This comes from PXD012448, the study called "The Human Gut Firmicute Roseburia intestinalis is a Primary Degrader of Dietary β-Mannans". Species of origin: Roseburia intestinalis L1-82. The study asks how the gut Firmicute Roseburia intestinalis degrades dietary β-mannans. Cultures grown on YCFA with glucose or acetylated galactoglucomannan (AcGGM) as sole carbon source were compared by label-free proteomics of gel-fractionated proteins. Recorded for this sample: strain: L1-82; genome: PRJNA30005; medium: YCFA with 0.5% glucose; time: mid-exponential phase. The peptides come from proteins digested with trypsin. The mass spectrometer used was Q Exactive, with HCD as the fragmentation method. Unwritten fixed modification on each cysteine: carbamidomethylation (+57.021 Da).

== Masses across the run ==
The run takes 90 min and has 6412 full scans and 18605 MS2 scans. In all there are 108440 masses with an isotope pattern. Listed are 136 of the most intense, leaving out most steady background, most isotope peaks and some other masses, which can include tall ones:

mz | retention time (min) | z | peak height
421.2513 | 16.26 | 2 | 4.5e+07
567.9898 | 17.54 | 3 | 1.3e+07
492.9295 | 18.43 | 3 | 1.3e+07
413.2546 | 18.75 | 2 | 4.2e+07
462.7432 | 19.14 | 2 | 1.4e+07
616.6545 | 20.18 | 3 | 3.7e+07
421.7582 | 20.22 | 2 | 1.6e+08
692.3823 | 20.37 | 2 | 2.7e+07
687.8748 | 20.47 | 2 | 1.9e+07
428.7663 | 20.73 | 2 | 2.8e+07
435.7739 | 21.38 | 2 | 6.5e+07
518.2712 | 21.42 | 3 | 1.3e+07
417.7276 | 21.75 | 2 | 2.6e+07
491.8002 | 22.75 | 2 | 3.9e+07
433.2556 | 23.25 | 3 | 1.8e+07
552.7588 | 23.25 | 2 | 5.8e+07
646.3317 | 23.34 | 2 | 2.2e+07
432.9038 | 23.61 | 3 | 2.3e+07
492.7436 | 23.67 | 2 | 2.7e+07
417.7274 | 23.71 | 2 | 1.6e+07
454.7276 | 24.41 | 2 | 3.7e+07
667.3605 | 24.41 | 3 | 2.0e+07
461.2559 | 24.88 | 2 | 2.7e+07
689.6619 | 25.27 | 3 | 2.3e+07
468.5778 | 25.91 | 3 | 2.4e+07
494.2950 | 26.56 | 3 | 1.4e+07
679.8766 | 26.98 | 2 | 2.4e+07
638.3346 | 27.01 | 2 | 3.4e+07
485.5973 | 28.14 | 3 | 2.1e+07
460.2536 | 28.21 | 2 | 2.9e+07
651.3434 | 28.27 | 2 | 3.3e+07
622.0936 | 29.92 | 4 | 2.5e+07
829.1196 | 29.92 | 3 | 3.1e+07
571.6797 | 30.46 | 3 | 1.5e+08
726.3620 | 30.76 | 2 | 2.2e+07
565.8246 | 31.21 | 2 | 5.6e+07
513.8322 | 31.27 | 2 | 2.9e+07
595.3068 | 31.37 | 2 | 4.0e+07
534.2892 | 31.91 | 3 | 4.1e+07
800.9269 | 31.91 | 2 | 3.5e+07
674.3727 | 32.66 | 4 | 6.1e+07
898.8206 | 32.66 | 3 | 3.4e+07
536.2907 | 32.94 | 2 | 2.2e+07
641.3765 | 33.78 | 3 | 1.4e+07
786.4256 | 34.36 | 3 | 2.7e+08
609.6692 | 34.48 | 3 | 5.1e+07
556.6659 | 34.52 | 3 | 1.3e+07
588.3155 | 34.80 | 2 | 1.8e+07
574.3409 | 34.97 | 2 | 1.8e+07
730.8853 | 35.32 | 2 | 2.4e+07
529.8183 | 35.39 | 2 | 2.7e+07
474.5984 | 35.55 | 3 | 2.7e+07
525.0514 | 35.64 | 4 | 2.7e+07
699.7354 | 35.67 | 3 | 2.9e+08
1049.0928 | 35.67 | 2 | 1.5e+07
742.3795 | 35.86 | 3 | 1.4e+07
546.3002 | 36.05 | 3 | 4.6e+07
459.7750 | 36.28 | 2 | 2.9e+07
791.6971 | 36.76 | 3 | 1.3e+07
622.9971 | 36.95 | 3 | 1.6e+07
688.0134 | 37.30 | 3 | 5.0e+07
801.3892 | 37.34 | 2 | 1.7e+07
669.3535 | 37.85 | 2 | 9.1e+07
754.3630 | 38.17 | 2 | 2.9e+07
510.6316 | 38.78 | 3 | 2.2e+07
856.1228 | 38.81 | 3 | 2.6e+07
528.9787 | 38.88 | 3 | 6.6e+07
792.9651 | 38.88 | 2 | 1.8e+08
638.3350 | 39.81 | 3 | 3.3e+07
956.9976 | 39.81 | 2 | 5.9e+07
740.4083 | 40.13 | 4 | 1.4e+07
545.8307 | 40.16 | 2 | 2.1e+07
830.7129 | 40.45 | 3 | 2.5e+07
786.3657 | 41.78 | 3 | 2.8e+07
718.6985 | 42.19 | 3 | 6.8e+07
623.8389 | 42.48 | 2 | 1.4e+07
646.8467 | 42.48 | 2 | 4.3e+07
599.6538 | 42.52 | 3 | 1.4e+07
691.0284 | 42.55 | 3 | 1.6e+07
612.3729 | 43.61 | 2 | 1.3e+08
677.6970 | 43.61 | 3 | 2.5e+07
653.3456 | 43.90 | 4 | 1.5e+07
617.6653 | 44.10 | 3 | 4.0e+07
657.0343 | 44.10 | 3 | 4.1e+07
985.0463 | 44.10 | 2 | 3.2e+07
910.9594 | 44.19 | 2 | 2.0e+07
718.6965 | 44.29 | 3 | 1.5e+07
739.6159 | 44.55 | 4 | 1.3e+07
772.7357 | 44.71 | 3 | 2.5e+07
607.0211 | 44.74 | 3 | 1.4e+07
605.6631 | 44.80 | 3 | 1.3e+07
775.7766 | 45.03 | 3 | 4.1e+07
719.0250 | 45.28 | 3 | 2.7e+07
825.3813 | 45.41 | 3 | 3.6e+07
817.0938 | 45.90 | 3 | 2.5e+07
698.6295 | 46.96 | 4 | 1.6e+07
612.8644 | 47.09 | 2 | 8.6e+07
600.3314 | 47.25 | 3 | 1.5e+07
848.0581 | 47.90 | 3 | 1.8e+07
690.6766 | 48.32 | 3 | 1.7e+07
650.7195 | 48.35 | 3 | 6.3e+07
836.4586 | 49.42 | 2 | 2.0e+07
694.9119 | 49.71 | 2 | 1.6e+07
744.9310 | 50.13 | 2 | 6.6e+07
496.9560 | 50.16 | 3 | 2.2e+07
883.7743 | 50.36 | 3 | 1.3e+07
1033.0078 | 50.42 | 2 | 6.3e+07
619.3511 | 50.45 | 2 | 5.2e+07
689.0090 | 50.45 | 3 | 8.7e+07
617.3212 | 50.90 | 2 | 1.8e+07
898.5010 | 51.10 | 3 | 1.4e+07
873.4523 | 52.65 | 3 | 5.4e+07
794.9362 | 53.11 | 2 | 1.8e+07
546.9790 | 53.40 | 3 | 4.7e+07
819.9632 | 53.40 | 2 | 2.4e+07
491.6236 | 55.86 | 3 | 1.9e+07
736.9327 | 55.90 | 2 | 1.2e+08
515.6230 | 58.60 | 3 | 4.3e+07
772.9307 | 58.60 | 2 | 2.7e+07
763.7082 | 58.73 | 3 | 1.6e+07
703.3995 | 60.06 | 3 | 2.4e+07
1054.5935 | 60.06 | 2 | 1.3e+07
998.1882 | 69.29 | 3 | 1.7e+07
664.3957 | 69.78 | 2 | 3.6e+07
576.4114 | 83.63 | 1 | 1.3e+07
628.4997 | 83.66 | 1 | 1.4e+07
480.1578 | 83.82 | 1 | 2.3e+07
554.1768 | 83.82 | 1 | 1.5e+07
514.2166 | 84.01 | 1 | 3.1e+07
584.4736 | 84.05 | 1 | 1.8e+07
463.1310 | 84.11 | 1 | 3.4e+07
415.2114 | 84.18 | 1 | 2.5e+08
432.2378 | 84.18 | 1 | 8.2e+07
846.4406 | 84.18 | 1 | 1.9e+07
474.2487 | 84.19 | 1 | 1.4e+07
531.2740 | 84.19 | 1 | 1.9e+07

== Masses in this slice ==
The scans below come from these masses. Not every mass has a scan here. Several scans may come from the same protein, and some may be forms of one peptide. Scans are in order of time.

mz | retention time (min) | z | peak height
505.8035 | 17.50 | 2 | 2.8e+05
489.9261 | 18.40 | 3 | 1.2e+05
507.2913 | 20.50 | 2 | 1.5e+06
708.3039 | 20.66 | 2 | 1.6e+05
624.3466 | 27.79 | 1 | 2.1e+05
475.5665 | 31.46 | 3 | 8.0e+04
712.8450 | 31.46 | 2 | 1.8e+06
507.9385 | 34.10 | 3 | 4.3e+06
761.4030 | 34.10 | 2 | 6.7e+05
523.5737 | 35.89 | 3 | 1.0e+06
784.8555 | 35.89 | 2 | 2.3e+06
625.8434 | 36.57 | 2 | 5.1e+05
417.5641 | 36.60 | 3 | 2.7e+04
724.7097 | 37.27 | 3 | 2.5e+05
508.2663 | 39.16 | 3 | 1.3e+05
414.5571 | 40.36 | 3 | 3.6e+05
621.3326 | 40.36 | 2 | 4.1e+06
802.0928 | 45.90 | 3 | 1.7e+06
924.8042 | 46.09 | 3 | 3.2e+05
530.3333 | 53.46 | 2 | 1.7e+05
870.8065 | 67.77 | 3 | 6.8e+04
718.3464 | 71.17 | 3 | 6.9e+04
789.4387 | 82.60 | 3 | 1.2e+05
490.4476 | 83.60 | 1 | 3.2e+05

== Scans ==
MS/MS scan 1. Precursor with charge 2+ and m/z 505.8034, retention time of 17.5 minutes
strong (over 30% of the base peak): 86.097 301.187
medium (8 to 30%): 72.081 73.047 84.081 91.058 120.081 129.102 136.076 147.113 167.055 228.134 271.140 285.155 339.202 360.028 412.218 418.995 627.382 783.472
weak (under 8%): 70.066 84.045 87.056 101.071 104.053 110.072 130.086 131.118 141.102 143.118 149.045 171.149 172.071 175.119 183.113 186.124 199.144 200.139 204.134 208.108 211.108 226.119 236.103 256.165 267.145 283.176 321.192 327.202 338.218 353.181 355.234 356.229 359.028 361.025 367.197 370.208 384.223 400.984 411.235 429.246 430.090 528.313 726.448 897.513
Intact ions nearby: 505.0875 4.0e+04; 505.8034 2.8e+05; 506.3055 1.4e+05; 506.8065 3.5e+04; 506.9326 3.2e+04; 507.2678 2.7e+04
Proposed peptides:
* INGVVVQPGK | 99%
Source protein: VanW-like protein (vanW_2, C7G5X1)
Assigned peaks: 70.066 imm P, 72.081 imm V, 84.045 imm Q-NH3, 84.081 imm K-NH3, 86.097 imm L/I, 87.056 imm N, 101.071 imm Q, 129.102 y(1)-H2O, 130.086 y(1)-NH3, 147.113 y(1), 171.149 int VV-CO, 172.071 int NG, 186.124 y(2)-H2O, 199.144 int VV, 200.139 a(2), 204.134 y(2), 211.108 b(2)-NH3, 226.119 int QP, 228.134 b(2), 256.165 int GVV, 267.145 b(3)-H2O, 271.140 int NGV, 283.176 y(3)-H2O, 285.155 b(3), 301.187 y(3), 327.202 int VVQ, 355.234 int GVVV, 356.229 a(4), 367.197 b(4)-NH3, 370.208 int NGVV, 384.223 b(4), 411.235 y(4)-H2O, 412.218 y(4)-NH3, 429.246 y(4), 528.313 y(5), 627.382 y(6), 726.448 y(7), 783.472 y(8), 897.513 y(9)

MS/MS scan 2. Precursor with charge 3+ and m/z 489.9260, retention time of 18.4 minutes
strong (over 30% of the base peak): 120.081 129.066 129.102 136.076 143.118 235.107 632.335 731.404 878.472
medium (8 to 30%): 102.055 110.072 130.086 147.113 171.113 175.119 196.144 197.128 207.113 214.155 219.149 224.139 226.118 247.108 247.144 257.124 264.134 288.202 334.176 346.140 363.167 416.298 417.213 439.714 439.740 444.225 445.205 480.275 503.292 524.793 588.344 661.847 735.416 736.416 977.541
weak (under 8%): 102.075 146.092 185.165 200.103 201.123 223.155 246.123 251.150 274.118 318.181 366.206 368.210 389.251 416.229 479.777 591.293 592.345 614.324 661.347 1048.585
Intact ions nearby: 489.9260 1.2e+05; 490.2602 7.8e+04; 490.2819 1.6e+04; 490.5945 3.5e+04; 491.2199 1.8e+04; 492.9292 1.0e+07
Proposed peptides:
* GAQYAVFVENNKK | 99%
Source protein: RNA methyltransferase, RsmD family (ROSINTL182_05929, C7G7Q5)
Assigned peaks: 102.055 imm E, 120.081 imm F, 129.066 b(2), 129.102 y(1)-H2O, 130.086 y(1)-NH3, 136.076 imm Y, 143.118 int AV-CO, 147.113 y(1), 171.113 int AV, 200.103 int AQ, 207.113 int YA-CO, 219.149 int VF-CO, 235.107 int YA, 247.144 int VF, 257.124 b(3), 318.181 int AVF, 334.176 int YAV, 363.167 int AQY, 366.206 y(6) 2+, 389.251 y(3), 439.740 y(7) 2+, 503.292 y(4), 524.793 y(9) 2+, 614.324 y(5)-H2O, 632.335 y(5), 661.347 y(11)-H2O 2+, 731.404 y(6), 878.472 y(7), 977.541 y(8), 1048.585 y(9)

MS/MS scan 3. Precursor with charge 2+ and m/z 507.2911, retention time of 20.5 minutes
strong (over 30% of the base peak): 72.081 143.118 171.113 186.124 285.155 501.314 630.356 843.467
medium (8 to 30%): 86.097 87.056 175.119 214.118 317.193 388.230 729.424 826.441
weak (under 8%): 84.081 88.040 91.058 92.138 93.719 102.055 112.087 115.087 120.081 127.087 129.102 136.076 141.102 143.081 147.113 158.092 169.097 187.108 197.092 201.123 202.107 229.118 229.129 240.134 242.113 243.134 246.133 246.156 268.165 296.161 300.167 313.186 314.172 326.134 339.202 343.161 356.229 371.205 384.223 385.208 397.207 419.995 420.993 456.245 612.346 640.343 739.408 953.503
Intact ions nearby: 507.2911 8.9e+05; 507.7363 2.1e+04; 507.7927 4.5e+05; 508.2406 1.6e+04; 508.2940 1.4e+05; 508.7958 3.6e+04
Proposed peptides:
* AVNVELAAAR | 99%
Source protein: VanW-like protein (vanW_2, C7G5X1)
Assigned peaks: 72.081 imm V, 86.097 imm L/I, 87.056 imm N, 102.055 imm E, 112.087 imm R-NH3, 115.087 int AA-CO, 143.081 int AA, 143.118 a(2), 158.092 y(1)-NH3, 171.113 b(2), 175.119 y(1), 186.124 int VN-CO, 201.123 int VE-CO, 214.118 int VN, 229.118 int VE, 229.129 y(2)-NH3, 243.134 int EL, 246.156 y(2), 285.155 b(3), 296.161 int ELA-H2O, 300.167 y(3)-NH3, 313.186 int VNV, 314.172 int ELA, 317.193 y(3), 343.161 int NVE, 356.229 a(4), 371.205 y(4)-NH3, 384.223 b(4), 385.208 int ELAA, 388.230 y(4), 456.245 int NVEL, 501.314 y(5), 612.346 y(6)-H2O, 630.356 y(6), 729.424 y(7), 826.441 y(8)-NH3, 843.467 y(8)

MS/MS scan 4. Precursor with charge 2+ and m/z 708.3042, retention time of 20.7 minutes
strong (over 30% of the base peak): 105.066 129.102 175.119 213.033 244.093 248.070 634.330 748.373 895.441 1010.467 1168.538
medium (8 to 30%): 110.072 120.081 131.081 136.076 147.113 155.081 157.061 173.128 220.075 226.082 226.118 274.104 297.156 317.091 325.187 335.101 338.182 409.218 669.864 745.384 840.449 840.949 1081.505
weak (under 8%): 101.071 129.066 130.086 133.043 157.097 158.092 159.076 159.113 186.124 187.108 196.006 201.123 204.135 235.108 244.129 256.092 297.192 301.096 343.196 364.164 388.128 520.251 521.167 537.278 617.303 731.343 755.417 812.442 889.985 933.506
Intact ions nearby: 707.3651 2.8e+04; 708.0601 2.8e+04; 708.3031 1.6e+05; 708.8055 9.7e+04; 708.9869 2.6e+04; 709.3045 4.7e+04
Proposed peptides:
* SCSADFNPQAYR | 99%
Source protein: VanW-like protein (vanW_2, C7G5X1)
Assigned peaks: 101.071 imm Q, 120.081 imm F, 131.081 int SA-CO, 133.043 imm C(cam), 136.076 imm Y, 158.092 y(1)-NH3, 159.076 int SA, 175.119 y(1), 220.075 a(2), 226.118 int PQ, 235.108 int AY, 248.070 b(2), 256.092 int SAD-H2O, 274.104 int SAD, 297.156 int PQA, 317.091 b(3)-H2O, 335.101 b(3), 338.182 y(2), 388.128 b(4)-H2O, 409.218 y(3), 520.251 y(4)-NH3, 521.167 b(5), 537.278 y(4), 617.303 y(5)-NH3, 634.330 y(5), 731.343 y(6)-NH3, 748.373 y(6), 895.441 y(7), 1010.467 y(8), 1081.505 y(9), 1168.538 y(10)

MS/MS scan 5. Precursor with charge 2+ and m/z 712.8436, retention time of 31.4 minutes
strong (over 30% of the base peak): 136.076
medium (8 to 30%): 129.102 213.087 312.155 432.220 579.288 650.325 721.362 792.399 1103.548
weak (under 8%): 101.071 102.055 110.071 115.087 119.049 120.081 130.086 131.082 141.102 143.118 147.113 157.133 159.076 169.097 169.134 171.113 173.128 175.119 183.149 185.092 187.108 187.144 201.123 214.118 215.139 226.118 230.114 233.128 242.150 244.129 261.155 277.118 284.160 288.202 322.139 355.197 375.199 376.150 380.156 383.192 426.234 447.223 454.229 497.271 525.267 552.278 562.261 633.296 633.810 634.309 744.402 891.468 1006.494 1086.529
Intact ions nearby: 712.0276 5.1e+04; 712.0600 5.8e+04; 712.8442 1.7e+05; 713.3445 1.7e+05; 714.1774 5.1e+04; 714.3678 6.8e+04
Proposed peptides:
* SAYPDVAAAFGNNK | 99%
Source protein: VanW-like protein (vanW_2, C7G5X1)
Assigned peaks: 120.081 imm F, 129.102 y(1)-H2O, 130.086 y(1)-NH3, 131.082 a(2), 136.076 imm Y, 143.118 int VA-CO, 147.113 y(1), 159.076 b(2), 171.113 int VA, 185.092 int PD-CO, 213.087 int PD, 214.118 int AAA, 242.150 int VAA, 244.129 y(2)-NH3, 261.155 y(2), 312.155 int PDV, 322.139 b(3), 375.199 y(3), 376.150 int YPD, 383.192 int PDVA, 432.220 y(4), 454.229 int PDVAA, 525.267 int PDVAAA, 552.278 y(11) 2+, 562.261 y(5)-NH3, 579.288 y(5), 633.810 y(12) 2+, 634.309 y(12) 2+ 13C, 650.325 y(6), 721.362 y(7), 792.399 y(8), 891.468 y(9), 1006.494 y(10), 1086.529 y(11)-NH3, 1103.548 y(11)

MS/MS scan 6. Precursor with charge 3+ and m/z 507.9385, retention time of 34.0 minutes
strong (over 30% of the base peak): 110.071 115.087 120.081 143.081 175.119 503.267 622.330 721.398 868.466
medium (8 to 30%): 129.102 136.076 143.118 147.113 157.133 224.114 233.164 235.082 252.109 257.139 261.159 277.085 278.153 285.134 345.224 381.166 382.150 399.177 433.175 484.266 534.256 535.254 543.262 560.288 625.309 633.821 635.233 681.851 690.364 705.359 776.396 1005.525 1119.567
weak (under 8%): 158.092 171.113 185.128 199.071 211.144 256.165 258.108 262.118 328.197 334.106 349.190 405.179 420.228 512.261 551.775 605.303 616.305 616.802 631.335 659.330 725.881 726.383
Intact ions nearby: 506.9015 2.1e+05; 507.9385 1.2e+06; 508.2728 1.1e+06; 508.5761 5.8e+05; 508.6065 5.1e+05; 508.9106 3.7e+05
Proposed peptides:
* AALFNHFVNYGLR | 99%
Source protein: VanW-like protein (vanW_2, C7G5X1)
Assigned peaks: 110.071 imm H, 115.087 a(2), 120.081 imm F, 136.076 imm Y, 143.081 b(2), 143.118 int GL-CO, 157.133 int AL-CO, 158.092 y(1)-NH3, 171.113 int GL, 175.119 y(1), 185.128 int AL, 224.114 int NH-CO, 233.164 int LF-CO, 252.109 int NH, 256.165 b(3), 257.139 int HF-CO, 261.159 int LF, 262.118 int FN, 285.134 int HF, 328.197 y(3)-NH3, 345.224 y(3), 399.177 int FNH, 503.267 y(8) 2+, 512.261 int LFNH, 551.775 y(9)-NH3 2+, 560.288 y(9) 2+, 605.303 y(5)-NH3, 622.330 y(5), 625.309 y(10)-NH3 2+, 633.821 y(10) 2+, 681.851 y(11)-NH3 2+, 690.364 y(11) 2+, 721.398 y(6), 725.881 y(12) 2+, 726.383 y(12) 2+ 13C, 868.466 y(7), 1005.525 y(8), 1119.567 y(9)
Looks chimeric with: M(+15.99)EGVSDIAGIDAAMK (3+, m/z 508.58): 147.113 y(1), 277.085 b(2), 278.153 y(2), 334.106 b(3), 349.190 y(3), 420.228 y(4), 433.175 b(4), 535.254 y(5), 635.233 b(6), 705.359 y(7), 776.396 y(8)

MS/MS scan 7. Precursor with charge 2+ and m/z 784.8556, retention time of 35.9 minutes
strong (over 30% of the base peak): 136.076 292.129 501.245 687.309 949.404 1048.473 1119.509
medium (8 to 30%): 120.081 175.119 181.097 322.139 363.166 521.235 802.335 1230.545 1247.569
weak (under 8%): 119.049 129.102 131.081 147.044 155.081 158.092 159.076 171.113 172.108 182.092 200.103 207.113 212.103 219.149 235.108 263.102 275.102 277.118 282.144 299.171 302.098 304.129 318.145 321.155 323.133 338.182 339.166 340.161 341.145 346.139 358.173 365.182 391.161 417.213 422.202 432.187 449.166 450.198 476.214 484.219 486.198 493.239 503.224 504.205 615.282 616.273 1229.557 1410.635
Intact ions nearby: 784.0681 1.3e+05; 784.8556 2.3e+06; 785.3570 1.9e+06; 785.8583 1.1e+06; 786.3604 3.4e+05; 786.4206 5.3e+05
Proposed peptides:
* SAYQAVFDADYYR | 99%
Source protein: VanW-like protein (vanW_2, C7G5X1)
Assigned peaks: 120.081 imm F, 131.081 a(2), 136.076 imm Y, 158.092 y(1)-NH3, 159.076 b(2), 171.113 int AV, 172.108 int QA-CO, 175.119 y(1), 200.103 int QA, 207.113 int AY-CO, 235.108 int AY, 263.102 int FD, 292.129 int YQ, 299.171 int QAV, 302.098 int DAD, 304.129 b(3)-H2O, 321.155 y(2)-NH3, 322.139 b(3), 338.182 y(2), 363.166 int AYQ, 422.202 a(4), 432.187 b(4)-H2O, 449.166 int FDAD, 450.198 b(4), 484.219 y(3)-NH3, 493.239 a(5), 501.245 y(3), 503.224 b(5)-H2O, 504.205 b(5)-NH3, 521.235 b(5), 615.282 y(10)-H2O 2+, 616.273 y(4), 687.309 y(5), 802.335 y(6), 949.404 y(7), 1048.473 y(8), 1119.509 y(9), 1229.557 y(10)-H2O, 1230.545 y(10)-NH3, 1247.569 y(10), 1410.635 y(11)

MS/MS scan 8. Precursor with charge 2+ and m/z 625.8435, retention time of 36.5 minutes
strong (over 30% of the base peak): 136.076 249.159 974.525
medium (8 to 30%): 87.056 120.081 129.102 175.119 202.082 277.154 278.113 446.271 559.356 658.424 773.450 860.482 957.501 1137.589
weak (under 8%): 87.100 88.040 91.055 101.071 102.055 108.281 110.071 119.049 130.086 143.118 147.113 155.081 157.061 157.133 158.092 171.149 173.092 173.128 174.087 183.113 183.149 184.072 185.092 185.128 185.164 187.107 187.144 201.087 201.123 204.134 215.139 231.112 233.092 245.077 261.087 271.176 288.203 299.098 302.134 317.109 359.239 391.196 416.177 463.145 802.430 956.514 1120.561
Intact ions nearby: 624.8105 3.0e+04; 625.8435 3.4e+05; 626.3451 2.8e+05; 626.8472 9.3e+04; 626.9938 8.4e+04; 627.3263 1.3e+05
Proposed peptides:
* LYNSDVLSALR | 99%
Source protein: RNA methyltransferase, RsmD family (ROSINTL182_05929, C7G7Q5)
Assigned peaks: 87.056 imm N, 88.040 imm D, 136.076 imm Y, 157.133 int AL-CO, 158.092 y(1)-NH3, 173.128 int LS-CO, 174.087 int NS-CO, 175.119 y(1), 183.113 int LS-H2O, 184.072 int NS-H2O, 185.128 int AL, 201.123 int LS, 202.082 int NS, 249.159 a(2), 271.176 y(2)-NH3, 277.154 b(2), 278.113 int YN, 288.203 y(2), 299.098 int NSD-H2O, 302.134 int SDV, 317.109 int NSD, 359.239 y(3), 391.196 b(3), 416.177 int NSDV, 446.271 y(4), 559.356 y(5), 658.424 y(6), 773.450 y(7), 860.482 y(8), 956.514 y(9)-H2O, 957.501 y(9)-NH3, 974.525 y(9), 1120.561 y(10)-NH3, 1137.589 y(10)

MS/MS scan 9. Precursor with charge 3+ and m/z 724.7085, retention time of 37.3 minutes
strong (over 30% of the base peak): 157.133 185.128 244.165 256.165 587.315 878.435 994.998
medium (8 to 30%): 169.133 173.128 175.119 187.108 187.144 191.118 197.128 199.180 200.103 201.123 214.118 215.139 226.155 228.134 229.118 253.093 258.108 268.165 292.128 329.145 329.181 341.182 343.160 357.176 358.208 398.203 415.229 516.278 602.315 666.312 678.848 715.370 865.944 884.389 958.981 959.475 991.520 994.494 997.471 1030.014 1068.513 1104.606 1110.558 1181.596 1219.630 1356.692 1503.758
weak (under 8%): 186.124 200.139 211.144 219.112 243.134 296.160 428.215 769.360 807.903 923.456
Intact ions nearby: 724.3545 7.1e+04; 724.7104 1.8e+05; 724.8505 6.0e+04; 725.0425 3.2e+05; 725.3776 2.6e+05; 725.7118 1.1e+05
Proposed peptides:
* IAAADVQFHDIIYQATGNPK | 99%
Source protein: FCD domain protein (ROSINTL182_05730, C7G763)
Assigned peaks: 157.133 a(2), 185.128 b(2), 200.103 int QA, 200.139 int VQ-CO, 201.123 int DI-CO, 214.118 int AAA, 226.155 y(2)-H2O, 228.134 int VQ, 229.118 int DI, 244.165 y(2), 253.093 int HD, 256.165 b(3), 258.108 int AAD, 292.128 int YQ, 329.145 int AAAD, 341.182 y(3)-NH3, 343.160 int DVQ, 357.176 int AADV, 358.208 y(3), 398.203 y(4)-NH3, 415.229 y(4), 516.278 y(5), 587.315 y(6), 678.848 y(12) 2+, 715.370 y(7), 807.903 y(14)-NH3 2+, 865.944 y(15) 2+, 878.435 y(8), 923.456 y(16) 2+, 958.981 y(17) 2+, 959.475 y(17) 2+ 13C, 991.520 y(9), 994.494 y(18) 2+, 994.998 y(18) 2+ 13C, 1030.014 y(19) 2+, 1068.513 b(10), 1104.606 y(10), 1181.596 b(11), 1219.630 y(11), 1356.692 y(12), 1503.758 y(13)

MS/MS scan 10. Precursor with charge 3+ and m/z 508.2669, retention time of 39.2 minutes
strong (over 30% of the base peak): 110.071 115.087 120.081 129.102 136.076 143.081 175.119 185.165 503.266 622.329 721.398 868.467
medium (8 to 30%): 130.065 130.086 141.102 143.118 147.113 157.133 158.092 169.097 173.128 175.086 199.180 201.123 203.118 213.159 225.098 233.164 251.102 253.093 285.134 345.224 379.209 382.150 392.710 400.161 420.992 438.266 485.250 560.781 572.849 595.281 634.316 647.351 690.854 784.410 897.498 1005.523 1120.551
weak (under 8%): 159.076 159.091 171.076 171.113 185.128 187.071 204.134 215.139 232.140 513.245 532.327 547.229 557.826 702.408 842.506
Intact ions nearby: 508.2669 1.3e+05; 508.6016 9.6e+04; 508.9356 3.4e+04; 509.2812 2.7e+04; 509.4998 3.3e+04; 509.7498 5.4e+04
Relative to scan 6, this peptide measures about 0.99 Da heavier. Recurring here: scan 6's b(2), y(1), y(3), y(5), y(6), y(7), y(8) and y(8) 2+. Moved by the same mass, divided by the ion's charge: that scan's y(9) to 1120.551, y(9) 2+ to 560.781, y(10) 2+ to 634.316, y(11) 2+ to 690.854.
Proposed peptides:
* AALFN(+0.98)HFVNYGLR | 99%
Source protein: VanW-like protein (vanW_2, C7G5X1)
Assigned peaks: 110.071 imm H, 115.087 a(2), 120.081 imm F, 136.076 imm Y, 143.081 b(2), 143.118 int GL-CO, 157.133 int AL-CO, 158.092 y(1)-NH3, 171.113 int GL, 175.119 y(1), 185.128 int AL, 225.098 int N(+0.98)H-CO, 253.093 int N(+0.98)H, 285.134 int HF, 345.224 y(3), 400.161 int FN(+0.98)H, 503.266 y(8) 2+, 513.245 int LFN(+0.98)H, 547.229 int FN(+0.98)HF, 560.781 y(9) 2+, 622.329 y(5), 634.316 y(10) 2+, 690.854 y(11) 2+, 721.398 y(6), 868.467 y(7), 1005.523 y(8), 1120.551 y(9)

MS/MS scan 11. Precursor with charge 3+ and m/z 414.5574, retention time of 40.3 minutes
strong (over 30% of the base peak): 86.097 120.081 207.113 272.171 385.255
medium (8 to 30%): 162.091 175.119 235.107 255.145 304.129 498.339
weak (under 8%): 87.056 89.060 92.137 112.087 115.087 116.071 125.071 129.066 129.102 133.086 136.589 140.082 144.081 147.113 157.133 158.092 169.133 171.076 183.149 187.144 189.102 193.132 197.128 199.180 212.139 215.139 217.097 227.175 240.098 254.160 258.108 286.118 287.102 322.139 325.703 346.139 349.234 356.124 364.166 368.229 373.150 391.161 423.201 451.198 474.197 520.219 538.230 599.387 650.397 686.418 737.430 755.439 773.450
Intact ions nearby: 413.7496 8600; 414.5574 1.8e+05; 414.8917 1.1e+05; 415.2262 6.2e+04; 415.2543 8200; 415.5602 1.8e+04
Proposed peptides:
* SFSFSSTILPR | 99%
Source protein: VanW-like protein (vanW_2, C7G5X1)
Assigned peaks: 86.097 imm L/I, 112.087 imm R-NH3, 120.081 imm F, 136.589 y(2) 2+, 158.092 y(1)-NH3, 175.119 y(1), 187.144 int TI-CO, 193.132 y(3) 2+, 197.128 int TI-H2O, 199.180 int IL-CO, 207.113 a(2), 215.139 int TI, 217.097 b(2)-H2O, 227.175 int IL, 235.107 b(2), 254.160 y(2)-H2O, 255.145 y(2)-NH3, 272.171 y(2), 304.129 b(3)-H2O, 322.139 b(3), 368.229 y(3)-NH3, 385.255 y(3), 451.198 b(4)-H2O, 498.339 y(4), 538.230 b(5)-H2O, 599.387 y(5), 686.418 y(6), 755.439 y(7)-H2O, 773.450 y(7)

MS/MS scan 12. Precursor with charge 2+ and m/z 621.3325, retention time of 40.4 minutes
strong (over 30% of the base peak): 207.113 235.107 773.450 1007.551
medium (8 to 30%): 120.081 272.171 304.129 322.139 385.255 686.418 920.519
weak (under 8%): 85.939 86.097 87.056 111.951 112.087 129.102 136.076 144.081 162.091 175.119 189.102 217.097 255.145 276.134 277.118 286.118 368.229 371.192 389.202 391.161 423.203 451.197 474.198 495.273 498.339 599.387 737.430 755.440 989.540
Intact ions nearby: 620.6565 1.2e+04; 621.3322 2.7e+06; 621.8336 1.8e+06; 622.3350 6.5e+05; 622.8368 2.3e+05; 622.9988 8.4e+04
The same neutral mass as scan 11, in a different charge state and at about the same time. The peaks in common include that scan's b(3), y(1), y(2), y(3), y(4), y(5), y(6) and y(7).
Proposed peptides:
* SFSFSSTILPR | 99%
Source protein: VanW-like protein (vanW_2, C7G5X1)
Assigned peaks: 86.097 imm L/I, 112.087 imm R-NH3, 120.081 imm F, 175.119 y(1), 207.113 a(2), 217.097 b(2)-H2O, 235.107 b(2), 255.145 y(2)-NH3, 272.171 y(2), 304.129 b(3)-H2O, 322.139 b(3), 368.229 y(3)-NH3, 385.255 y(3), 389.202 int SSTI, 451.197 b(4)-H2O, 495.273 y(9)-H2O 2+, 498.339 y(4), 599.387 y(5), 686.418 y(6), 755.440 y(7)-H2O, 773.450 y(7), 920.519 y(8), 989.540 y(9)-H2O, 1007.551 y(9)

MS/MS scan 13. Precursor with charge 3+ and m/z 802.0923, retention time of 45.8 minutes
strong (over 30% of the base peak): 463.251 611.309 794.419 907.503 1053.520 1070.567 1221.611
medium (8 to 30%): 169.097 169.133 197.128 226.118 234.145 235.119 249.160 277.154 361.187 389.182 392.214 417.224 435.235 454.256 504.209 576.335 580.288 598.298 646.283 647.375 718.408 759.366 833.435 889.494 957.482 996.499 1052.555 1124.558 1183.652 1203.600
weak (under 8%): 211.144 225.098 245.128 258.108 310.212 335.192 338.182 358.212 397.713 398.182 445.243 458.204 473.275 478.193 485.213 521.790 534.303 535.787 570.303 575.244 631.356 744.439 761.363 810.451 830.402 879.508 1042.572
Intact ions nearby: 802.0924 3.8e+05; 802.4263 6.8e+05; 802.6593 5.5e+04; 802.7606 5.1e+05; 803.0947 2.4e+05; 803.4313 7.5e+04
Proposed peptides:
* YPHSLPVIYLPAGYDAAIAGTSK | 99%
Source protein: VanW-like protein (vanW_2, C7G5X1)
Assigned peaks: 169.097 int PA, 169.133 int PV-CO, 197.128 int PV, 211.144 int LP, 225.098 int HS, 226.118 int PAG, 234.145 y(2), 235.119 int PH, 249.160 int IY-CO, 258.108 int DAA, 277.154 int IY, 310.212 int LPV, 335.192 y(3), 338.182 int HSL, 389.182 int PAGY, 392.214 y(4), 397.713 b(7) 2+, 398.182 b(3), 417.224 y(9) 2+, 435.235 int PHSL, 445.243 y(5)-H2O, 454.256 b(8) 2+, 463.251 y(5), 473.275 int PVIY, 485.213 b(4), 504.209 int PAGYD, 535.787 b(9) 2+, 570.303 a(5), 575.244 int PAGYDA, 576.335 y(6), 580.288 b(5)-H2O, 598.298 b(5), 611.309 y(13) 2+, 631.356 int PHSLPV, 647.375 y(7), 718.408 y(8), 794.419 b(7), 833.435 y(9), 879.508 a(8), 889.494 b(8)-H2O, 907.503 b(8), 996.499 y(10), 1042.572 a(9), 1052.555 b(9)-H2O, 1053.520 y(11), 1070.567 b(9), 1124.558 y(12), 1183.652 b(10), 1203.600 y(13)-H2O, 1221.611 y(13)

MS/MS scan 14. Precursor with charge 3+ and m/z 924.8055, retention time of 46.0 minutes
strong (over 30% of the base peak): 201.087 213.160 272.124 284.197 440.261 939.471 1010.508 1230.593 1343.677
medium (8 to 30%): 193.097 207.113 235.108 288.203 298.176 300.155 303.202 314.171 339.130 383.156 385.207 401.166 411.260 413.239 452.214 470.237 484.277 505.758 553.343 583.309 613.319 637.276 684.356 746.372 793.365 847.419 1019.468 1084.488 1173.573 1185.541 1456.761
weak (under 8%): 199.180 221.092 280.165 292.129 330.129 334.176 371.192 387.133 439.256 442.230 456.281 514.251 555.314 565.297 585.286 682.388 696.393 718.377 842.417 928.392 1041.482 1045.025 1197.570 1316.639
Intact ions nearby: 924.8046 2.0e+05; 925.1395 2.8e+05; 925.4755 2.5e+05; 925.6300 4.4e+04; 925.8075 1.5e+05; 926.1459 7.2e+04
Proposed peptides: not identified

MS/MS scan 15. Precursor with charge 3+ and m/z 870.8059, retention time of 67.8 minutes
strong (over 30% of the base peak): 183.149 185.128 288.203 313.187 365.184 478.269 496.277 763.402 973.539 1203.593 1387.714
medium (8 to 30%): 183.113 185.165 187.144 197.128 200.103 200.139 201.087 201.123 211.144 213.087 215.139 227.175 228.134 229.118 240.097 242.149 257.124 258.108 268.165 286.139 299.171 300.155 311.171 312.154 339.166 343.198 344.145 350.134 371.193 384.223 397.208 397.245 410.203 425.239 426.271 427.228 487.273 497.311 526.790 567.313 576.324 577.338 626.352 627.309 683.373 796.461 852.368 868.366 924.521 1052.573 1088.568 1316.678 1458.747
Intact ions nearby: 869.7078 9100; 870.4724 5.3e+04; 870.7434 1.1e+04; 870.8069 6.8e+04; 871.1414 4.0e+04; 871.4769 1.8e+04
Proposed peptides:
* IAQIAEGLQQVAALDDPIGEVLSMK isolated at M+1 | 99%
Source protein: Gamma-glutamyl phosphate reductase (proA, C7G7F7)
Assigned peaks: 183.113 int LS-H2O, 183.149 int PI-CO, 185.128 b(2), 200.103 int AQ, 200.139 int QV-CO, 201.087 int AE, 201.123 int LS, 211.144 int PI, 213.087 int DP, 228.134 int QV, 229.118 int LD, 240.097 int AEG-H2O, 242.149 int QI, 257.124 int QQ, 258.108 int AEG, 268.165 int PIG, 286.139 int GEV, 299.171 int GLQ, 300.155 int EGL, 313.187 b(3), 344.145 int LDD, 365.184 y(3), 371.193 int IAEG, 384.223 int AQIA, 397.208 int PIGE, 426.271 b(4), 427.228 int GLQQ, 478.269 y(4), 487.273 y(9) 2+, 496.277 int PIGEV, 497.311 b(5), 577.338 y(5), 626.352 b(6), 683.373 b(7), 763.402 y(7), 796.461 b(8), 924.521 b(9), 973.539 y(9), 1052.573 b(10), 1088.568 y(10), 1203.593 y(11), 1316.678 y(12), 1387.714 y(13), 1458.747 y(14)

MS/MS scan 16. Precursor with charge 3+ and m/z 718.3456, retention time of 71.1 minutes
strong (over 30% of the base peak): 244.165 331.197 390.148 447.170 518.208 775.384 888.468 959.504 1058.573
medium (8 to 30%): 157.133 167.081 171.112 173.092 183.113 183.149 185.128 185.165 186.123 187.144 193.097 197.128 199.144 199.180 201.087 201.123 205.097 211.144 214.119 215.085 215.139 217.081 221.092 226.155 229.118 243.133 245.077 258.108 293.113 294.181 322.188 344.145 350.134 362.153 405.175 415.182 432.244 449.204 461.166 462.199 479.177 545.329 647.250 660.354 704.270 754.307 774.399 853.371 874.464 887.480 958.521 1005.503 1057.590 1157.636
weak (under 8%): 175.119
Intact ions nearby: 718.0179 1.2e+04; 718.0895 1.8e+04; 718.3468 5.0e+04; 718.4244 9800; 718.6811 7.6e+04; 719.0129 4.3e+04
Proposed peptides: none found

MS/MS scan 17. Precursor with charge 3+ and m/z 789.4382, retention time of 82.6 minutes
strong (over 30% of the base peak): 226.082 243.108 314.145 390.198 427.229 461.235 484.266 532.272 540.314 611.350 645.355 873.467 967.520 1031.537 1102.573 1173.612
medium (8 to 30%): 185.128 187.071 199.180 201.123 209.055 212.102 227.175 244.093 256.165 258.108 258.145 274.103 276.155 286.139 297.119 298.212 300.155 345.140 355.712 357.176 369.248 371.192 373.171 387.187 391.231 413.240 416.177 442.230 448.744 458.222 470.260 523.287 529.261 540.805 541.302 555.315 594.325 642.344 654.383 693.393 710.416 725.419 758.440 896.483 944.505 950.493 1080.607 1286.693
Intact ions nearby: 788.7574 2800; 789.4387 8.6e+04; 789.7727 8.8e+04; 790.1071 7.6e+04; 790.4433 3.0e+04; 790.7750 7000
Proposed peptides:
* NQALIAVADALIAASADIIAANEK | 99%
Source protein: Gamma-glutamyl phosphate reductase (proA, C7G7F7)
Assigned peaks: 185.128 int AL, 187.071 int AD, 199.180 int LI-CO, 226.082 b(2)-NH3, 227.175 int LI, 243.108 b(2), 244.093 int NE, 256.165 int IAA, 258.108 int ADA, 258.145 y(2)-H2O, 274.103 int SAD, 276.155 y(2), 286.139 int VAD, 297.119 b(3)-NH3, 298.212 int ALI, 300.155 int DAL, 314.145 b(3), 345.140 int ASAD, 357.176 int AVAD, 369.248 int ALIA, 371.192 int ADAL, 373.171 y(3)-NH3, 387.187 int SADI, 390.198 y(3), 413.240 int DALI, 427.229 b(4), 461.235 y(4), 523.287 b(5)-NH3, 532.272 y(5), 540.314 b(5), 594.325 b(6)-NH3, 611.350 b(6), 645.355 y(6), 693.393 b(7)-NH3, 710.416 b(7), 758.440 y(7), 873.467 y(8), 896.483 b(9), 944.505 y(9), 950.493 b(10)-NH3, 967.520 b(10), 1031.537 y(10), 1080.607 b(11), 1102.573 y(11), 1173.612 y(12), 1286.693 y(13)

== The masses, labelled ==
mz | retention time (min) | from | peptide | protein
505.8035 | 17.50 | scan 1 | INGVVVQPGK | VanW-like protein (C7G5X1)
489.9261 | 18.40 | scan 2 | GAQYAVFVENNKK | RNA methyltransferase, RsmD family (C7G7Q5)
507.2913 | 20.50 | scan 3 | AVNVELAAAR | VanW-like protein (C7G5X1)
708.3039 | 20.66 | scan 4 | SCSADFNPQAYR | VanW-like protein (C7G5X1)
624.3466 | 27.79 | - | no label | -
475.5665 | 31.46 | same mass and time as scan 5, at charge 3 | SAYPDVAAAFGNNK | VanW-like protein (C7G5X1)
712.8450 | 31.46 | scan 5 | SAYPDVAAAFGNNK | VanW-like protein (C7G5X1)
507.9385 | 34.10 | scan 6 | AALFNHFVNYGLR | VanW-like protein (C7G5X1)
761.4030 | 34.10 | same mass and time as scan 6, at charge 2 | AALFNHFVNYGLR | VanW-like protein (C7G5X1)
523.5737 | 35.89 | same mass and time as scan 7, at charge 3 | SAYQAVFDADYYR | VanW-like protein (C7G5X1)
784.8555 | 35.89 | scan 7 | SAYQAVFDADYYR | VanW-like protein (C7G5X1)
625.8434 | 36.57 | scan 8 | LYNSDVLSALR | RNA methyltransferase, RsmD family (C7G7Q5)
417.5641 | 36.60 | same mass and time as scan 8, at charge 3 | LYNSDVLSALR | RNA methyltransferase, RsmD family (C7G7Q5)
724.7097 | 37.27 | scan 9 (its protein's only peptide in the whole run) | IAAADVQFHDIIYQATGNPK | FCD domain protein (C7G763) (rests on one peptide)
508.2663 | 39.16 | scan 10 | AALFN(+0.98)HFVNYGLR | VanW-like protein (C7G5X1)
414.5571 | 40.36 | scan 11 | SFSFSSTILPR | VanW-like protein (C7G5X1)
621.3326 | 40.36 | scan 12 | SFSFSSTILPR | VanW-like protein (C7G5X1)
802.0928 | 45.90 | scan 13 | YPHSLPVIYLPAGYDAAIAGTSK | VanW-like protein (C7G5X1)
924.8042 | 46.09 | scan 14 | no label | -
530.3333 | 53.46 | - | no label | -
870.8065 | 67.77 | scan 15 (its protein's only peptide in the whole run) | IAQIAEGLQQVAALDDPIGEVLSMK isolated at M+1 | proA (rests on one peptide)
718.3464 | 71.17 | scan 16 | no label | -
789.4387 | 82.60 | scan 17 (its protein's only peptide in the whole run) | NQALIAVADALIAASADIIAANEK | proA (rests on one peptide)
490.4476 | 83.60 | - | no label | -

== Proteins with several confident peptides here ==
- Scans 1, 3, 4, 5, 6, 7, 10, 11, 12 and 13: 8 peptides of VanW-like protein (vanW_2, C7G5X1). These scans cover residues 37-76, 80-91, 164-194 and 241-263 of its 293 residues.
- Scans 2 and 8: 2 peptides of RNA methyltransferase, RsmD family (ROSINTL182_05929, C7G7Q5). These scans cover residues 67-79 and 99-109 of its 188 residues.
- Scans 15 and 17: 2 peptides of Gamma-glutamyl phosphate reductase (proA, C7G7F7). These scans cover residues 26-49 and 74-98 of its 422 residues.